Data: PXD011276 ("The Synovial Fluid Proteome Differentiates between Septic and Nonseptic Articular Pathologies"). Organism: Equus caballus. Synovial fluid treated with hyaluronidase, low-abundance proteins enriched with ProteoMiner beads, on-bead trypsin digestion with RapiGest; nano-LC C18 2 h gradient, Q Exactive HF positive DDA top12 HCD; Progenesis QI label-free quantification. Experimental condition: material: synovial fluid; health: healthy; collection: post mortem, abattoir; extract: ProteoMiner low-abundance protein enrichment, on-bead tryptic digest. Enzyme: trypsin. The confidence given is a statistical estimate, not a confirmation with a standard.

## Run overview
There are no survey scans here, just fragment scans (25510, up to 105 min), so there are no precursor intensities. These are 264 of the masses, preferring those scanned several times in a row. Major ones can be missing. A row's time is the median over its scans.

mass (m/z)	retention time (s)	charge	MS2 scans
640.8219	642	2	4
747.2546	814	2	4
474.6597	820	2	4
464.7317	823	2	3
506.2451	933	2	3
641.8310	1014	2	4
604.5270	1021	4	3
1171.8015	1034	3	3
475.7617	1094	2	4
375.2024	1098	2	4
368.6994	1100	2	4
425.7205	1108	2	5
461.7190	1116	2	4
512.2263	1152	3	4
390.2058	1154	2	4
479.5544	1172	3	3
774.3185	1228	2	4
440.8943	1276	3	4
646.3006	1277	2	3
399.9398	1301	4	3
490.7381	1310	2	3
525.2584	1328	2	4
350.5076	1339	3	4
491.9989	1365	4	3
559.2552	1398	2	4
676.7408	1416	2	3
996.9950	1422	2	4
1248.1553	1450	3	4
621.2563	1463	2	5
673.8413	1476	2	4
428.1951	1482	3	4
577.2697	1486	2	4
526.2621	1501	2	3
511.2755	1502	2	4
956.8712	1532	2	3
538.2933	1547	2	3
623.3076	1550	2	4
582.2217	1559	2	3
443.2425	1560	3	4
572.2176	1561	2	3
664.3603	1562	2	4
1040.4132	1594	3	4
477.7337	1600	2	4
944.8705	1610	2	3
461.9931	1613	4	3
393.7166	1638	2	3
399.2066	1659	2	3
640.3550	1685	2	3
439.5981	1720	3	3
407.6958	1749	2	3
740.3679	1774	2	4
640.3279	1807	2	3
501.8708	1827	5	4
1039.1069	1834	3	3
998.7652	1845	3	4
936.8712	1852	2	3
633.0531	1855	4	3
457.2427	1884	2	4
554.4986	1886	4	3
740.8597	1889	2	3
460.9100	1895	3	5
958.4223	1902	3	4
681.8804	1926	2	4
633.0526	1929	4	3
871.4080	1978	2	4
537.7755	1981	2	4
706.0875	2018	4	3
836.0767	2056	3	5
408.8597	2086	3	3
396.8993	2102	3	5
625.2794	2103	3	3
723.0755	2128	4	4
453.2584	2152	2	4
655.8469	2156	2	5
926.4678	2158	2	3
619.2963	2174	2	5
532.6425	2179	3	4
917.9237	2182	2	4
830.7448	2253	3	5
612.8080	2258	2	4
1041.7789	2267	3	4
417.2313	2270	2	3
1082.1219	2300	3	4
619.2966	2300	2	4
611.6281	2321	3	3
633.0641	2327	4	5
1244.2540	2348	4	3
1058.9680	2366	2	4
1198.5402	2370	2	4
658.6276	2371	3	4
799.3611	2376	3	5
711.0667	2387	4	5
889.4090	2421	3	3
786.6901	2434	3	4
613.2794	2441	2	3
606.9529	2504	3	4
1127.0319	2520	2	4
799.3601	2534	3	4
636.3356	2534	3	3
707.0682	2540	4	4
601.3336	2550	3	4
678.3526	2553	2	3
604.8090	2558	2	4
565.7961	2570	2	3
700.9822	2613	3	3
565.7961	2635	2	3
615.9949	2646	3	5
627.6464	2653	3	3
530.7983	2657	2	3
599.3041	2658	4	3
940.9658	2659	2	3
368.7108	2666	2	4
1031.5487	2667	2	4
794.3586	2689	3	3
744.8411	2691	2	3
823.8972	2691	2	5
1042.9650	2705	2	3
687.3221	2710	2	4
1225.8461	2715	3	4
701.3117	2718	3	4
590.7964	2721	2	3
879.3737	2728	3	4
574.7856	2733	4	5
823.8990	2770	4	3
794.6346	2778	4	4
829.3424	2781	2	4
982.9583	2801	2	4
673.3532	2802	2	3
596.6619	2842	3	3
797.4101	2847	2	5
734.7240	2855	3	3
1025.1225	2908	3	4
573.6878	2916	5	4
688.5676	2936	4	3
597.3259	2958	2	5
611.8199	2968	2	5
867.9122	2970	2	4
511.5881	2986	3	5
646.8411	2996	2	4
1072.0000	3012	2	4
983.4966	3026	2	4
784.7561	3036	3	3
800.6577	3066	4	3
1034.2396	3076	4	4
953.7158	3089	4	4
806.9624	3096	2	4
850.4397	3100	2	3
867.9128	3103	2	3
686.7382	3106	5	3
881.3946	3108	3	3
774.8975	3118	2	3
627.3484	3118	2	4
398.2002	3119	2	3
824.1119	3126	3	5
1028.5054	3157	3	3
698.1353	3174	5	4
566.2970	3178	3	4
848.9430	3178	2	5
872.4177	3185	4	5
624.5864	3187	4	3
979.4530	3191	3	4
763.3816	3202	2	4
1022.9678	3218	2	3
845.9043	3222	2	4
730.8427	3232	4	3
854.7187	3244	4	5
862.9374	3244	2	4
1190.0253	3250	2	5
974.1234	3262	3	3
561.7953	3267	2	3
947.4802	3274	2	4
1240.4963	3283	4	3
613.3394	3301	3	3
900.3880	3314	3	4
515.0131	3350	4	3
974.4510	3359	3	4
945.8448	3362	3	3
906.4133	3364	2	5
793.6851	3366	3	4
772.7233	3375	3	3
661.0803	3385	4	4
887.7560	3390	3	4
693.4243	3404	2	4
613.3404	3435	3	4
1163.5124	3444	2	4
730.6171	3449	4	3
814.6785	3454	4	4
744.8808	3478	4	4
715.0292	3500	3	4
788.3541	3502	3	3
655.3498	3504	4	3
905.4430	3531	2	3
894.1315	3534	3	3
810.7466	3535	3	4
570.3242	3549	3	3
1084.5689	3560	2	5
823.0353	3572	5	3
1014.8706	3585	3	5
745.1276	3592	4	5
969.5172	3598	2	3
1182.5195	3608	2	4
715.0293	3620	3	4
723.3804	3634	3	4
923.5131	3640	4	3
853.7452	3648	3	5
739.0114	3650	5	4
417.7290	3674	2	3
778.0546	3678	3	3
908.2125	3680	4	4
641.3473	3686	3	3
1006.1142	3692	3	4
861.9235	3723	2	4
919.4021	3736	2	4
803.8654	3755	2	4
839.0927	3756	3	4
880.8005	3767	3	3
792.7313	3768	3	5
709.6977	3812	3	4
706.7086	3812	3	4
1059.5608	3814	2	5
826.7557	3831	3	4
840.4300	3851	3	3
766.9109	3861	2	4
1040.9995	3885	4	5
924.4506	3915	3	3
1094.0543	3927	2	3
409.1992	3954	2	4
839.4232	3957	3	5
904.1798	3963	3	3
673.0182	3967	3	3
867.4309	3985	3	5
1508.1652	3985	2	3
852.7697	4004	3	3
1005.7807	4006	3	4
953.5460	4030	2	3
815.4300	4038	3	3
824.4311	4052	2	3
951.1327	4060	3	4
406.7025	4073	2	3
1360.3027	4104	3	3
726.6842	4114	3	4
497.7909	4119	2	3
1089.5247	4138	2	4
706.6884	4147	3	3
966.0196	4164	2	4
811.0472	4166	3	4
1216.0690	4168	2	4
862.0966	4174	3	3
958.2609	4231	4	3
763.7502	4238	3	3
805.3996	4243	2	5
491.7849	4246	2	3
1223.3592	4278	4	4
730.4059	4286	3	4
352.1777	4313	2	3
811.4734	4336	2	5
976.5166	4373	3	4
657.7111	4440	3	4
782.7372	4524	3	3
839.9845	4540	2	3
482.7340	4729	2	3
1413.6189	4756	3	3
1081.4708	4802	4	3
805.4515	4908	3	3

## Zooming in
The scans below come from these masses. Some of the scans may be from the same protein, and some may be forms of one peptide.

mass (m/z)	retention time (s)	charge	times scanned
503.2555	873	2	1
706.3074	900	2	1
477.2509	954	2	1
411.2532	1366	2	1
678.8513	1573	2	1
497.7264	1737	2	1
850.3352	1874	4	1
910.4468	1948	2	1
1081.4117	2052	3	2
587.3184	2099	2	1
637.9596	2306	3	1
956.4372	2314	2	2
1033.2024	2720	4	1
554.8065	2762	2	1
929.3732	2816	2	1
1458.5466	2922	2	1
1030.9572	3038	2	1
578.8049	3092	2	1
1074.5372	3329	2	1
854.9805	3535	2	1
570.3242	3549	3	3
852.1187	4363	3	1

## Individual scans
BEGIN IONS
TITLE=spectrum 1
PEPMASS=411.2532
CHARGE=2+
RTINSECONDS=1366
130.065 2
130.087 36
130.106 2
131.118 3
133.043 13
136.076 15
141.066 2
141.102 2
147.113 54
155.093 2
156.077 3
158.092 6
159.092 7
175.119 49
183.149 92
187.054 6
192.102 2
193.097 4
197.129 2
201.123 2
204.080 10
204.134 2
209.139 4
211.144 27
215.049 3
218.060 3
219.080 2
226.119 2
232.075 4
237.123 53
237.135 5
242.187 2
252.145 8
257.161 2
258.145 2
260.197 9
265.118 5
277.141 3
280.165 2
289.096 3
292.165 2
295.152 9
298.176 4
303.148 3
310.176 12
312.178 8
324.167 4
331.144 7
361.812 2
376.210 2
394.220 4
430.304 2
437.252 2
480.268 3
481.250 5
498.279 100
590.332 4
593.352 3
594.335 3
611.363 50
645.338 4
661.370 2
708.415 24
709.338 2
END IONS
Ions assigned: y1 +R (175.119); y2 +H (312.178); y4 +SV (498.279); y5 +I (611.363); y6 +P (708.415); b2 +LP (211.144); y1-NH3 (158.092); y2-NH3 (295.152); y3-NH3 (394.220); y4-H2O (480.268); y4-NH3 (481.250); y5-H2O (593.352); y5-NH3 (594.335); a2 (183.149); internal IS (201.123); internal VH-CO (209.139); internal VH (237.135); internal PIS-H2O (280.165); internal PIS (298.176); internal SVH (324.167); internal ISVH (437.252)
Call: LPISVHR 99%

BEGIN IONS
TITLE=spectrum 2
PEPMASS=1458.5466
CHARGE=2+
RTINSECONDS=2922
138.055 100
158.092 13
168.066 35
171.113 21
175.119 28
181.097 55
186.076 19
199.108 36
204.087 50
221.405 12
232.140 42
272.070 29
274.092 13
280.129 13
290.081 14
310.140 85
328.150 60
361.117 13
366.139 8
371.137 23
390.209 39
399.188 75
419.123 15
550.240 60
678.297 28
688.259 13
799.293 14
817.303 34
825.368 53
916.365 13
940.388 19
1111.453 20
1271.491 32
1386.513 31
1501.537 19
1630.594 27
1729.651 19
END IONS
Ions assigned: y1 +R (175.119); y2 +G (232.140); y4 +GT (390.209); y5 +C[Carbamidomethyl] (550.240); y6 +Q (678.297); y7 +F (825.368); y8 +D (940.388); y10 +GN (1111.453); y11 +C[Carbamidomethyl] (1271.491); y12 +D (1386.513); y13 +D (1501.537); y14 +E (1630.594); y15 +V (1729.651); b2 +[Gln->pyro-Glu]-QC[Carbamidomethyl] (272.070); b3 +V (371.137); y1-NH3 (158.092); internal PT-CO (171.113); internal PT-H2O (181.097); internal PT (199.108); internal C[Carbamidomethyl]E (290.081); internal PTE-H2O (310.140); internal PTE (328.150); internal EAC[Carbamidomethyl] (361.117); internal PTEA (399.188); internal C[Carbamidomethyl]EE (419.123); internal PTEAC[Carbamidomethyl]E (688.259)
Call: [Gln->pyro-Glu]-QC[Carbamidomethyl]VPTEAC[Carbamidomethyl]EEVEDDC[Carbamidomethyl]GNDFQC[Carbamidomethyl]GTGR 99%

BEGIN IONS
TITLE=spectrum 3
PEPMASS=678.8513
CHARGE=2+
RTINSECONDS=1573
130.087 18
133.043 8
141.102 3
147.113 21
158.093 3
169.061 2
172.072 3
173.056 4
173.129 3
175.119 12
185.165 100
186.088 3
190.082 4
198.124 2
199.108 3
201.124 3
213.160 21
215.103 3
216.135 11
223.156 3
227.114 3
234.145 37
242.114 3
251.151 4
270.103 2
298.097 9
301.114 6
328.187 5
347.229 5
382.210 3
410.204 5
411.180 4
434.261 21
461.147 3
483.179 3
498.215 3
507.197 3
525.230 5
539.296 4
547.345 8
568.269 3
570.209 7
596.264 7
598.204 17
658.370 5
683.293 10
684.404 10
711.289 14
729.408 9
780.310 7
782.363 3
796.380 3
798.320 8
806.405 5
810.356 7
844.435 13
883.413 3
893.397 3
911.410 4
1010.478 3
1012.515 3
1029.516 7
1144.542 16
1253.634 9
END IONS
Ions assigned: y1 +K (147.113); y2 +S (234.145); y3 +L (347.229); y4 +S (434.261); y5 +I (547.345); y6 +H (684.404); y7 +C[Carbamidomethyl] (844.435); y9 +GQ (1029.516); y10 +D (1144.542); b2 +LV (213.160); b3 +D (328.187); b7 (810.356); b9 +IS (1010.478); y1-NH3 (130.087); y2-H2O (216.135); a2 (185.165); a7 (782.363); internal GQ-CO (158.093); internal DG (173.056); internal IS-CO (173.129); internal GQ (186.088); internal IS (201.124); internal VD (215.103); internal HI-CO (223.156); internal HI (251.151); internal C[Carbamidomethyl]H-CO (270.103); internal C[Carbamidomethyl]H (298.097); internal DGQ (301.114); internal C[Carbamidomethyl]HI (411.180); internal DGQC[Carbamidomethyl] (461.147); internal GQC[Carbamidomethyl]H (483.179); internal C[Carbamidomethyl]HIS (498.215); C(cam) immonium (133.043)
Call: LVDGQC[Carbamidomethyl]HISLSK 99%

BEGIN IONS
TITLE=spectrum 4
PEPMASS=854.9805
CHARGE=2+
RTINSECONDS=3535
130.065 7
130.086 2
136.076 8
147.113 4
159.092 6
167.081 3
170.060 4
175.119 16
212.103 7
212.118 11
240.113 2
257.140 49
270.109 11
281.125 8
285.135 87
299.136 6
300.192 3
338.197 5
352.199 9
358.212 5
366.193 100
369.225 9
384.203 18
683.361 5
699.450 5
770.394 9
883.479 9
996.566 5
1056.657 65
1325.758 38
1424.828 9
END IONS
Ions assigned: y1 +R (175.119); y6 (699.450); y9 +PFL (1056.657); y12 +PGD (1325.758); y13 +V (1424.828); b2 +HF (285.135); b3 +V (384.203); b3-H2O (366.193); a2 (257.140); internal PGD (270.109); internal PFL (358.212)
Call: HFVPGDPFLLQALVR 90%

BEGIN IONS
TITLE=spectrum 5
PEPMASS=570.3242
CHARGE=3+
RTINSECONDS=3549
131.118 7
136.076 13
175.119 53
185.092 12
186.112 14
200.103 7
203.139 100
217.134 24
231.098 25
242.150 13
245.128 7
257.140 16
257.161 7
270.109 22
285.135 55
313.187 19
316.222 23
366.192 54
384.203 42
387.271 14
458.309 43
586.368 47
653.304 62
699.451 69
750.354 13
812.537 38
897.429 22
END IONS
The same neutral mass as scan 4, at another charge and at about the same time. Recurring here: that scan's b2, b3, y1 and y6.
Ions assigned: y1 +R (175.119); y3 +LV (387.271); y4 +A (458.309); y5 +Q (586.368); y6 +L (699.451); y7 +L (812.537); b2 +HF (285.135); b3 +V (384.203); b6 +PGD (653.304); b7 +P (750.354); b8 +F (897.429); y2-NH3 (257.161); b3-H2O (366.192); a2 (257.140); internal QA (200.103); internal PF-CO (217.134); internal LQ (242.150); internal PF (245.128); internal PGD (270.109); internal LQA (313.187)
Call: HFVPGDPFLLQALVR 99%

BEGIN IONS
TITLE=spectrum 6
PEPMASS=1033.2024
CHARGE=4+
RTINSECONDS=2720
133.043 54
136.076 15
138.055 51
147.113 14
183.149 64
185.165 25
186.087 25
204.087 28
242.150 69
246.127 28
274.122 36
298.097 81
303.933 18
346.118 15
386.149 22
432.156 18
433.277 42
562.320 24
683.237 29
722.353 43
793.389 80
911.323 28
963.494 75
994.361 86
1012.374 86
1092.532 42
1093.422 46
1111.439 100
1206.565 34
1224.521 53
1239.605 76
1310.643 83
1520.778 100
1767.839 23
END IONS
Ions assigned: y1 +K (147.113); y4 +TGK (433.277); y5 +E (562.320); y6 +C[Carbamidomethyl] (722.353); y7 +A (793.389); y9 +GI (963.494); y10 +E (1092.532); y11 +F (1239.605); y12 +A (1310.643); y14 +PI (1520.778); y16 +SC[Carbamidomethyl] (1767.839); internal GIA (242.150); internal GQC[Carbamidomethyl] (346.118); internal PC[Carbamidomethyl]Q (386.149); C(cam) immonium (133.043)
Call: KC[Carbamidomethyl]HPC[Carbamidomethyl]QN[Deamidated]GGTVIQM[Oxidation]DGQC[Carbamidomethyl]LC[Carbamidomethyl]SC[Carbamidomethyl]PIAFEGIAC[Carbamidomethyl]ETGKK picked at isotope +1 75% or none of these 25%

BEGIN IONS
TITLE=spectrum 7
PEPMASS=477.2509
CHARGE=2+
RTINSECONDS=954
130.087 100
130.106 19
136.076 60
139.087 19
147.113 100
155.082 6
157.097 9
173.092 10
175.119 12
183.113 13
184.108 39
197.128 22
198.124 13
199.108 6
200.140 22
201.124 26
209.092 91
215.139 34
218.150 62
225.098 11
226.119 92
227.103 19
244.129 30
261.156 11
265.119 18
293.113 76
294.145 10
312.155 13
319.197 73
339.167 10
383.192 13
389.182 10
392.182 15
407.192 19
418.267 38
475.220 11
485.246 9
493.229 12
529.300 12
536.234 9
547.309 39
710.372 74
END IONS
Ions assigned: y1 +K (147.113); y2 +A (218.150); y3 +T (319.197); y4 +V (418.267); y5 +E (547.309); y6 +Y (710.372); b2 +DK (244.129); b3 +Y (407.192); b4 +E (536.234); y1-NH3 (130.087); y2-H2O (200.140); y2-NH3 (201.124); y5-H2O (529.300); b2-H2O (226.119); b2-NH3 (227.103); b3-H2O (389.182); internal TA-H2O (155.082); internal TA (173.092); internal YE-CO (265.119); internal YE (293.113); internal YEV (392.182); internal YEVT (493.229); Y immonium (136.076)
Call: DKYEVTAK 99%

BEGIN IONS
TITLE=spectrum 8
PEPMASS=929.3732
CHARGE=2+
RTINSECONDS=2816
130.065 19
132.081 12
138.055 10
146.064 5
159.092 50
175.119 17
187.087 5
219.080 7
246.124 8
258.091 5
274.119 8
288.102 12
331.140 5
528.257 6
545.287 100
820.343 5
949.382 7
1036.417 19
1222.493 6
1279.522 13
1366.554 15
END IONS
Ions assigned: y1 +R (175.119); y4 +PC[Carbamidomethyl]L (545.287); y6 +C[Carbamidomethyl]D (820.343); y7 +E (949.382); y8 +S (1036.417); y9 +W (1222.493); y10 +G (1279.522); y11 +S (1366.554); b2 +MS (219.080); y4-NH3 (528.257); b3-H2O (288.102); internal SW-CO (246.124); internal PC[Carbamidomethyl] (258.091); internal SW (274.119); internal WSG (331.140); W immonium (159.092)
Call: MSSWSGWSEC[Carbamidomethyl]DPC[Carbamidomethyl]LR 99%

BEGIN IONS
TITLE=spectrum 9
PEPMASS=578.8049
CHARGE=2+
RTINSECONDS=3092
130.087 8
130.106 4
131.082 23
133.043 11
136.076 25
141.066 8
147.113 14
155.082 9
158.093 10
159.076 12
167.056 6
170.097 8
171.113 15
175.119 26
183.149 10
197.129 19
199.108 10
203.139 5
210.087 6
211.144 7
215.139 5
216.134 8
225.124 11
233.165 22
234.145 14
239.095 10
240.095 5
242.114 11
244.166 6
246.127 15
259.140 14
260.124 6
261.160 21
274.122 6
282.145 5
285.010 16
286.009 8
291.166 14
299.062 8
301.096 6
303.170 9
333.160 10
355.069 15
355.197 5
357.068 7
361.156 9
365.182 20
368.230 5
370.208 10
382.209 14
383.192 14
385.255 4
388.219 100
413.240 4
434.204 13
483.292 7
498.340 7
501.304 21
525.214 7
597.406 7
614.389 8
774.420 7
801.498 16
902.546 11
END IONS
Ions assigned: y1 +K (147.113); y2 +S (234.145); y3 +G (291.166); y4 +P (388.219); y5 +L (501.304); y6 +I (614.389); y7 +C[Carbamidomethyl] (774.420); b2 +[Gln->pyro-Glu]-QI (225.124); b3 +G (282.145); b4 +T (383.192); y1-NH3 (130.087); y2-H2O (216.134); y4-H2O (370.208); y5-H2O (483.292); b4-H2O (365.182); b5-H2O (525.214); a2 (197.129); a4 (355.197); internal PGS (242.114); C(cam) immonium (133.043)
Call: [Gln->pyro-Glu]-QIGTC[Carbamidomethyl]ILPGSK 99%

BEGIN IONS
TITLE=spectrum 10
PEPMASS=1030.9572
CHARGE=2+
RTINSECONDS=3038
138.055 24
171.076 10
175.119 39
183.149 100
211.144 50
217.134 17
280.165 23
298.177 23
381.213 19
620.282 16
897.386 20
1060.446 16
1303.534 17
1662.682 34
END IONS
Ions assigned: y1 +R (175.119); y5 (620.282); y7 +YN (897.386); y8 +Y (1060.446); y10 +NE (1303.534); y13 +PFD (1662.682); b2 +PL (211.144); b3 +S (298.177); b3-H2O (280.165); b4-H2O (381.213); a2 (183.149)
Call: PLSTPFDNEYYNGLC[Carbamidomethyl]DR 99%

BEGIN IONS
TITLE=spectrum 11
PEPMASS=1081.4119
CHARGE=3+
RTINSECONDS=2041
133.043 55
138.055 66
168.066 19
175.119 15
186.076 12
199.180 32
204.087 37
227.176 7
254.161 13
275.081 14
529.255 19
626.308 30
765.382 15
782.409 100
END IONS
Ions assigned: y1 +R (175.119); y4 +PPC[Carbamidomethyl] (529.255); y6 +PR (782.409); b2 +LL (227.176); y6-NH3 (765.382); a2 (199.180); internal PR (254.161); internal C[Carbamidomethyl]N (275.081); C(cam) immonium (133.043)
Call: LLC[Carbamidomethyl]NGDNDC[Carbamidomethyl]GDFSDEDDC[Carbamidomethyl]ENDPRPPC[Carbamidomethyl]R 60% or none of these 40%

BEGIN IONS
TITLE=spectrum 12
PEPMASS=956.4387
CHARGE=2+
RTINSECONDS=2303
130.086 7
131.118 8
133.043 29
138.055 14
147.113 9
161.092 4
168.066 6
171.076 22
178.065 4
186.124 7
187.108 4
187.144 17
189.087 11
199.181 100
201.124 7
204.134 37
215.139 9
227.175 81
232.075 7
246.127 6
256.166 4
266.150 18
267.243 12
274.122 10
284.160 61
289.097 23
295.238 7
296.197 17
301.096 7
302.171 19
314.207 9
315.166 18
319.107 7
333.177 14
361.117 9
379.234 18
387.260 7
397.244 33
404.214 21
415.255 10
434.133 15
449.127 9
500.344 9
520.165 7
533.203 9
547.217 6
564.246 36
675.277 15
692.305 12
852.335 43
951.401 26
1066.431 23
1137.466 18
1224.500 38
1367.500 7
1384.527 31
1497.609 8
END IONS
Ions assigned: y1 +K (147.113); y2 +G (204.134); y3 +E (333.177); y4 +A (404.214); y5 +C[Carbamidomethyl] (564.246); y6 +Q (692.305); y7 +C[Carbamidomethyl] (852.335); y8 +V (951.401); y9 +D (1066.431); y10 +A (1137.466); y11 +S (1224.500); y12 +C[Carbamidomethyl] (1384.527); y13 +L (1497.609); b2 +LL (227.175); b3 +S (314.207); b4 +T (415.255); y1-NH3 (130.086); y2-H2O (186.124); y2-NH3 (187.108); y3-H2O (315.166); y5-NH3 (547.217); y6-NH3 (675.277); y12-NH3 (1367.500); b3-H2O (296.197); b4-H2O (397.244); a2 (199.181); a4 (387.260); internal ST-CO (161.092); internal ST-H2O (171.076); internal TL-CO (187.144); internal ST (189.087); internal LS (201.124); internal TL (215.139); internal C[Carbamidomethyl]A (232.075); internal LC[Carbamidomethyl]-CO (246.127); internal LC[Carbamidomethyl] (274.122); internal LST-H2O (284.160); internal C[Carbamidomethyl]Q (289.097); internal C[Carbamidomethyl]SA-H2O (301.096); internal LST (302.171); internal C[Carbamidomethyl]SA (319.107); internal C[Carbamidomethyl]AE (361.117); internal C[Carbamidomethyl]SAD (434.133); internal C[Carbamidomethyl]QC[Carbamidomethyl] (449.127); internal C[Carbamidomethyl]QC[Carbamidomethyl]A (520.165); C(cam) immonium (133.043)
Call: LLSTLC[Carbamidomethyl]SADVC[Carbamidomethyl]QC[Carbamidomethyl]AEGK 99%

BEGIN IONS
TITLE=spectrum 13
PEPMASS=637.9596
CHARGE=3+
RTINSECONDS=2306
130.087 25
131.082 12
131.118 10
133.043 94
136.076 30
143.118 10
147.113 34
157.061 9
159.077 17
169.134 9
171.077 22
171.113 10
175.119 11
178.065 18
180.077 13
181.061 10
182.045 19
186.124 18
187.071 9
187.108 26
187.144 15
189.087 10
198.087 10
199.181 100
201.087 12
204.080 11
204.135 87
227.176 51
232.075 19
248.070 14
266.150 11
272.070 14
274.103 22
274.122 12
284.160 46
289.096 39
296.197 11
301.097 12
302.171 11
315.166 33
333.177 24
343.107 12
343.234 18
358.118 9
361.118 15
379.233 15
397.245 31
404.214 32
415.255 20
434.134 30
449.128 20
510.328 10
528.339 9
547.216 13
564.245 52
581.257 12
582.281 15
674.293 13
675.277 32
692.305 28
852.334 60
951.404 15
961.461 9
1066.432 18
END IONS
Same neutral mass as scan 12, at another charge and at about the same time. Recurring here: scan 12's y2, y3, y4, y5, y6, y7, y8 and y9.
Ions assigned: y1 +K (147.113); y2 +G (204.135); y3 +E (333.177); y4 +A (404.214); y5 +C[Carbamidomethyl] (564.245); y6 +Q (692.305); y7 +C[Carbamidomethyl] (852.334); y8 +V (951.404); y9 +D (1066.432); b2 +LL (227.176); b4 +ST (415.255); b5 +L (528.339); b9 (961.461); y1-NH3 (130.087); y2-H2O (186.124); y2-NH3 (187.108); y3-H2O (315.166); y5-NH3 (547.216); y6-H2O (674.293); y6-NH3 (675.277); b3-H2O (296.197); b4-H2O (397.245); b5-H2O (510.328); a2 (199.181); internal SA-CO (131.082); internal SA (159.077); internal ST-H2O (171.077); internal AD (187.071); internal ST (189.087); internal AE (201.087); internal C[Carbamidomethyl]A-CO (204.080); internal C[Carbamidomethyl]A (232.075); internal C[Carbamidomethyl]S (248.070); internal SAD (274.103); internal LC[Carbamidomethyl] (274.122); internal LST-H2O (284.160); internal C[Carbamidomethyl]Q (289.096); internal LST (302.171); internal C[Carbamidomethyl]AE-H2O (343.107); internal C[Carbamidomethyl]AE (361.118); internal C[Carbamidomethyl]SAD (434.134); internal C[Carbamidomethyl]QC[Carbamidomethyl] (449.128); C(cam) immonium (133.043)
Call: LLSTLC[Carbamidomethyl]SADVC[Carbamidomethyl]QC[Carbamidomethyl]AEGK 99%

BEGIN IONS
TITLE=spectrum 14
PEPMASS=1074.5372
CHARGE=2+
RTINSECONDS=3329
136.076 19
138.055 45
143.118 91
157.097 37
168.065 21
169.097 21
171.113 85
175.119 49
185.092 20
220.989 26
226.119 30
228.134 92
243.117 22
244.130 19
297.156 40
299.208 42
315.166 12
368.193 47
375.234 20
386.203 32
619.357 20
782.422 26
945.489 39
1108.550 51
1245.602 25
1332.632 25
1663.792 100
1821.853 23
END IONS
Ions assigned: y1 +R (175.119); y3 +LS (375.234); y5 +MI (619.357); y6 +Y (782.422); y7 +Y (945.489); y8 +Y (1108.550); y9 +H (1245.602); y10 +S (1332.632); y13 +PSF (1663.792); y15 +SA (1821.853); b2 +AV (171.113); b3 +G (228.134); a2 (143.118); internal VG (157.097); internal AP (169.097); internal PS (185.092); internal GVS-H2O (226.119); internal GVS (244.130); internal GVSA (315.166); Y immonium (136.076)
Call: AVGVSAPSFSHYYYMILSR 99%

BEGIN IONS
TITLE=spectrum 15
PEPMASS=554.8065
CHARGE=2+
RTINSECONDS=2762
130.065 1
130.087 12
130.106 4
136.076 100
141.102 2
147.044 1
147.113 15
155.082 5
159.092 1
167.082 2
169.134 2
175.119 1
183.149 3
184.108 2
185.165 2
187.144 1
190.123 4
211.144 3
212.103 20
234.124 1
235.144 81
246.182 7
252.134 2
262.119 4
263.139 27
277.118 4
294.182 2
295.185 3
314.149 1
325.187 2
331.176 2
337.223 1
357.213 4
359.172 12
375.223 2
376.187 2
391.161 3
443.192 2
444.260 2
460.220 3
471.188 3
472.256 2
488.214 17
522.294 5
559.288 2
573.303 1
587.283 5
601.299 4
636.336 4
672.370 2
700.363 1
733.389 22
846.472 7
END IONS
Ions assigned: y1 +K (147.113); y2 +V (246.182); y3 +E (375.223); y4 +F (522.294); y5 +N (636.336); y6 +P (733.389); y7 +L (846.472); b2 +YV (263.139); y1-NH3 (130.087); y3-H2O (357.213); a2 (235.144); internal LP-CO (183.149); internal PN-CO (184.108); internal LP (211.144); internal PN (212.103); internal NF-CO (234.124); internal NF (262.119); internal FE (277.118); internal LPN (325.187); internal PNF (359.172); internal FEV (376.187); internal NFE (391.161); internal LPNF (472.256); internal PNFE (488.214); internal PNFEV (587.283); Y immonium (136.076)
Call: YVLPNFEVK 99%

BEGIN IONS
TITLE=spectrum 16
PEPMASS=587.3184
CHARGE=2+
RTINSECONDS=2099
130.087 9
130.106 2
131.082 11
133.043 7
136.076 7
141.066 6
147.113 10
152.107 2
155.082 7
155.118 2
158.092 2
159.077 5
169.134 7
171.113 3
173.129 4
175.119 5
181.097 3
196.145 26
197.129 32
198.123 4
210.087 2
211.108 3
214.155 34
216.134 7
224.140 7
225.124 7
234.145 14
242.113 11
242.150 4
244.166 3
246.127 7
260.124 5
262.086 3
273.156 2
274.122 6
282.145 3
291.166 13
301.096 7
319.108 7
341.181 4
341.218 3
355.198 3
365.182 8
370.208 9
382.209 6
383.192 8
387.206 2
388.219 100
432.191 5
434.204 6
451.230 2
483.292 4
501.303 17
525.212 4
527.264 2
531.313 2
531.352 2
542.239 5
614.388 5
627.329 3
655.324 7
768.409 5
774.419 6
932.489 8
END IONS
Relative to scan 9, the neutral mass is about 17.03 Da heavier. The peaks in common include scan 9's y1, y2, y3, y4, y5, y6 and y7. Shifted by that mass: that scan's b2 to 242.150.
Ions assigned: y1 +K (147.113); y2 +S (234.145); y3 +G (291.166); y4 +P (388.219); y5 +L (501.303); y6 +I (614.388); y7 +C[Carbamidomethyl] (774.419); y9 +GT (932.489); b2 +QI (242.150); y1-NH3 (130.087); y2-H2O (216.134); y3-H2O (273.156); y4-H2O (370.208); y5-H2O (483.292); b2-H2O (224.140); b2-NH3 (225.124); b3-NH3 (282.145); b4-H2O (382.209); b4-NH3 (383.192); b5-H2O (542.239); b6-H2O (655.324); b7-H2O (768.409); a2 (214.155); internal GT-CO (131.082); internal GT-H2O (141.066); internal PG (155.082); internal GT (159.077); internal IG (171.113); internal PGS (242.113); internal C[Carbamidomethyl]I-CO (246.127); internal TC[Carbamidomethyl] (262.086); internal C[Carbamidomethyl]I (274.122); internal GTC[Carbamidomethyl]-H2O (301.096); internal GTC[Carbamidomethyl] (319.108); internal LPGS (355.198); internal C[Carbamidomethyl]IL (387.206); internal IGTC[Carbamidomethyl] (432.191); C(cam) immonium (133.043)
Call: QIGTC[Carbamidomethyl]ILPGSK 99%

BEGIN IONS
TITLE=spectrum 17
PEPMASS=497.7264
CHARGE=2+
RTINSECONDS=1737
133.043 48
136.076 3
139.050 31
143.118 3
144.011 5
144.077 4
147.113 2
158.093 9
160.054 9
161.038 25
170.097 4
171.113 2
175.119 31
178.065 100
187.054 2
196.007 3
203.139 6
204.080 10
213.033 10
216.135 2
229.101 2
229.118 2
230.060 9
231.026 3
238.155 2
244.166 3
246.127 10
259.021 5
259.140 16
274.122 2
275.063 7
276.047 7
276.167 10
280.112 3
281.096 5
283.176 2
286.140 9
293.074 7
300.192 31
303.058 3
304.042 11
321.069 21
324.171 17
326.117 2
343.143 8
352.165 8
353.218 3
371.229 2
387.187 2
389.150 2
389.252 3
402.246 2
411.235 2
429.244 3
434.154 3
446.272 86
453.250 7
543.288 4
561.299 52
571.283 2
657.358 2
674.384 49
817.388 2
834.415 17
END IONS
Ions assigned: y1 +R (175.119); y2 +T (276.167); y3 +L (389.252); y4 +G (446.272); y5 +D (561.299); y6 +L (674.384); y7 +C[Carbamidomethyl] (834.415); b2 +C[Carbamidomethyl]C[Carbamidomethyl] (321.069); b3 +L (434.154); y1-NH3 (158.093); y2-NH3 (259.140); y4-NH3 (429.244); y5-H2O (543.288); y6-NH3 (657.358); y7-NH3 (817.388); b2-H2O (303.058); a1 (133.043); a2 (293.074); internal GL-CO (143.118); internal GL (171.113); internal LD (229.118); internal C[Carbamidomethyl]L-CO (246.127); internal C[Carbamidomethyl]L (274.122); internal LDG (286.140); internal DGLT (387.187); internal C[Carbamidomethyl]LD (389.150)
Call: C[Carbamidomethyl]C[Carbamidomethyl]LDGLTR 99%

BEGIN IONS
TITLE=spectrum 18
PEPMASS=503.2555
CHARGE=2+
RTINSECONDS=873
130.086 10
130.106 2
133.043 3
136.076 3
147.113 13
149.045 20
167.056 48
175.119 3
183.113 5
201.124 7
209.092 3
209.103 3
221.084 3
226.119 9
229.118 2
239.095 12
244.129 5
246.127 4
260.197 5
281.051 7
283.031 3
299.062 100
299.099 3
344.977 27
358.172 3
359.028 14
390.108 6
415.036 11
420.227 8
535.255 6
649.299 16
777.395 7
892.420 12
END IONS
Ions assigned: y1 +K (147.113); y2 +L (260.197); y3 +C[Carbamidomethyl] (420.227); y4 +D (535.255); y5 +N (649.299); y6 +K (777.395); y7 +D (892.420); b2 +ID (229.118); y1-NH3 (130.086); a2 (201.124); internal DKN (358.172); internal NDC[Carbamidomethyl] (390.108); C(cam) immonium (133.043)
Call: IDKNDC[Carbamidomethyl]LK 99%

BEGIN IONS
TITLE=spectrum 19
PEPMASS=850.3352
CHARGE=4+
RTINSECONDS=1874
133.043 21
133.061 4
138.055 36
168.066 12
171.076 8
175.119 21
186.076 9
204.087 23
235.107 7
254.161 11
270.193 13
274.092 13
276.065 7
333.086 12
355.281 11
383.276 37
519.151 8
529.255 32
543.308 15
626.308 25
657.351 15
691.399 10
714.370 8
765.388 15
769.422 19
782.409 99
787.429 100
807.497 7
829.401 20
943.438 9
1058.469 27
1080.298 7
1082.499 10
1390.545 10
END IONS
Ions assigned: y1 +R (175.119); y4 +PPC[Carbamidomethyl] (529.255); y6 +PR (782.409); b2 +RL (270.193); b3 +L (383.276); b4 +C[Carbamidomethyl] (543.308); b5 +N (657.351); b6 +G (714.370); b7 +D (829.401); b8 +N (943.438); b9 +D (1058.469); b12 +C[Carbamidomethyl]GD (1390.545); y6-NH3 (765.388); a3 (355.281); internal FS (235.107); internal PR (254.161); internal DC[Carbamidomethyl] (276.065); internal DC[Carbamidomethyl]G (333.086); internal DC[Carbamidomethyl]EN (519.151); C(cam) immonium (133.043)
Call: RLLC[Carbamidomethyl]NGDNDC[Carbamidomethyl]GDFSDEDDC[Carbamidomethyl]ENDPRPPC[Carbamidomethyl]R 90%

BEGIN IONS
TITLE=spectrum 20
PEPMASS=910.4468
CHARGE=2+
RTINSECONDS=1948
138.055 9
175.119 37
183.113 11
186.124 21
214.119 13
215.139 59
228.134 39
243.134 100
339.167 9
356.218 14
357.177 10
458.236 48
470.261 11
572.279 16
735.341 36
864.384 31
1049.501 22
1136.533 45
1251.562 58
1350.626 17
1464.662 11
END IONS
Ions assigned: y1 +R (175.119); y4 +PGE (458.236); y5 +N (572.279); y6 +Y (735.341); y7 +E (864.384); y9 +GK (1049.501); y10 +S (1136.533); y11 +D (1251.562); y12 +V (1350.626); y13 +N (1464.662); b2 +LE (243.134); b3 +L (356.218); b4 +N (470.261); a2 (215.139); internal GK (186.124); internal NV (214.119); internal LN (228.134); internal ELN-H2O (339.167); internal ELN (357.177)
Call: LELNVDSGKEYNPGER 99%

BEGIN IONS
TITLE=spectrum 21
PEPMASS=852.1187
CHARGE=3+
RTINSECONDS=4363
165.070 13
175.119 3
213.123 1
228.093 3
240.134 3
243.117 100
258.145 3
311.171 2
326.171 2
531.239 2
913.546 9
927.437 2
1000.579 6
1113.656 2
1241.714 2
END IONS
Ions assigned: y1 +R (175.119); y9 (913.546); y10 +S (1000.579); y11 +L (1113.656); y13 +GA (1241.714); b2 +[Carbamidomethyl]-VT (258.145); b5 +ASD (531.239); b9 (927.437); b2-H2O (240.134); b3-H2O (311.171); internal DPL (326.171)
Call: [Carbamidomethyl]-VTASDPLDALGSEGALSPGGLTSLLR 40% or none of these 60%

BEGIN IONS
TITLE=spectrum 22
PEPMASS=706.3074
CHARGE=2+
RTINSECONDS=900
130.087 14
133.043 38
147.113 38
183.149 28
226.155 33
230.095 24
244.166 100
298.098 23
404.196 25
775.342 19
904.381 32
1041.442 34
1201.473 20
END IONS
Ions assigned: y1 +K (147.113); y2 +P (244.166); y3 +C[Carbamidomethyl] (404.196); y6 +NQE (775.342); y7 +E (904.381); y8 +H (1041.442); y9 +C[Carbamidomethyl] (1201.473); y1-NH3 (130.087); y2-H2O (226.155); a2 (183.149); internal C[Carbamidomethyl]H (298.098); C(cam) immonium (133.043)
Call: LPC[Carbamidomethyl]HENQEC[Carbamidomethyl]PK 99%

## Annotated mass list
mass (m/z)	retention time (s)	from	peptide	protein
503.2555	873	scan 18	IDKNDC[Carbamidomethyl]LK	C9
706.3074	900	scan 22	LPC[Carbamidomethyl]HENQEC[Carbamidomethyl]PK	FBLN1
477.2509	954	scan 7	DKYEVTAK	C9
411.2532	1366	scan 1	LPISVHR	C4a anaphylatoxin (A0A9L0R7H5)
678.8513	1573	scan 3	LVDGQC[Carbamidomethyl]HISLSK	C4a anaphylatoxin (A0A9L0R7H5)
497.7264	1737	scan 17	C[Carbamidomethyl]C[Carbamidomethyl]LDGLTR	C4a anaphylatoxin (A0A9L0R7H5)
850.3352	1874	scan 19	RLLC[Carbamidomethyl]NGDNDC[Carbamidomethyl]GDFSDEDDC[Carbamidomethyl]ENDPRPPC[Carbamidomethyl]R	C9
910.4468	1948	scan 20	LELNVDSGKEYNPGER	C4a anaphylatoxin (A0A9L0R7H5)
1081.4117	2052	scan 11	LLC[Carbamidomethyl]NGDNDC[Carbamidomethyl]GDFSDEDDC[Carbamidomethyl]ENDPRPPC[Carbamidomethyl]R (uncertain)	C9, if the peptide is right
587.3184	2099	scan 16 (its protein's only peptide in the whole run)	QIGTC[Carbamidomethyl]ILPGSK	Beta/alpha-defensin C-terminal domain-containing protein (A0A5F5PVM9) (rests on one peptide)
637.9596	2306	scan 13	LLSTLC[Carbamidomethyl]SADVC[Carbamidomethyl]QC[Carbamidomethyl]AEGK	C4a anaphylatoxin (A0A9L0R7H5)
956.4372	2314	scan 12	LLSTLC[Carbamidomethyl]SADVC[Carbamidomethyl]QC[Carbamidomethyl]AEGK	C4a anaphylatoxin (A0A9L0R7H5)
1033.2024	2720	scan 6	KC[Carbamidomethyl]HPC[Carbamidomethyl]QN[Deamidated]GGTVIQM[Oxidation]DGQC[Carbamidomethyl]LC[Carbamidomethyl]SC[Carbamidomethyl]PIAFEGIAC[Carbamidomethyl]ETGKK picked at isotope +1 (uncertain)	a variant or close relative of C9, if the peptide is right
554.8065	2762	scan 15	YVLPNFEVK	C4a anaphylatoxin (A0A9L0R7H5)
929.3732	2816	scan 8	MSSWSGWSEC[Carbamidomethyl]DPC[Carbamidomethyl]LR	a variant or close relative of C9
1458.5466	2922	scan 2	[Gln->pyro-Glu]-QC[Carbamidomethyl]VPTEAC[Carbamidomethyl]EEVEDDC[Carbamidomethyl]GNDFQC[Carbamidomethyl]GTGR	C9
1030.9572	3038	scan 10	PLSTPFDNEYYNGLC[Carbamidomethyl]DR	C9
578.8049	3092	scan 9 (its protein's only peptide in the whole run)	[Gln->pyro-Glu]-QIGTC[Carbamidomethyl]ILPGSK	Beta/alpha-defensin C-terminal domain-containing protein (A0A5F5PVM9) (rests on one peptide)
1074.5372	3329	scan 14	AVGVSAPSFSHYYYMILSR	C4a anaphylatoxin (A0A9L0R7H5)
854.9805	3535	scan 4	HFVPGDPFLLQALVR	C4a anaphylatoxin (A0A9L0R7H5)
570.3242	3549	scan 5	HFVPGDPFLLQALVR	C4a anaphylatoxin (A0A9L0R7H5)
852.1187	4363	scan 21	[Carbamidomethyl]-VTASDPLDALGSEGALSPGGLTSLLR (only a guess)	C4a anaphylatoxin (A0A9L0R7H5), if the peptide is right

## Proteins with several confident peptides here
- Scans 1, 3, 4, 5, 12, 13, 14, 15, 17 and 20: 8 peptides of C4a anaphylatoxin (LOC100059239, A0A9L0R7H5). These scans cover residues 236-244, 305-316, 377-391, 494-512, 571-586, 702-709, 839-845 and 1578-1594 of its 1744 residues. Scan 21 may belong here too.
- Scans 2, 7, 8, 10, 18 and 19: 6 peptides of Complement component C9 (C9, P48770) or of its close relatives. Scans 6 and 11 may belong here too.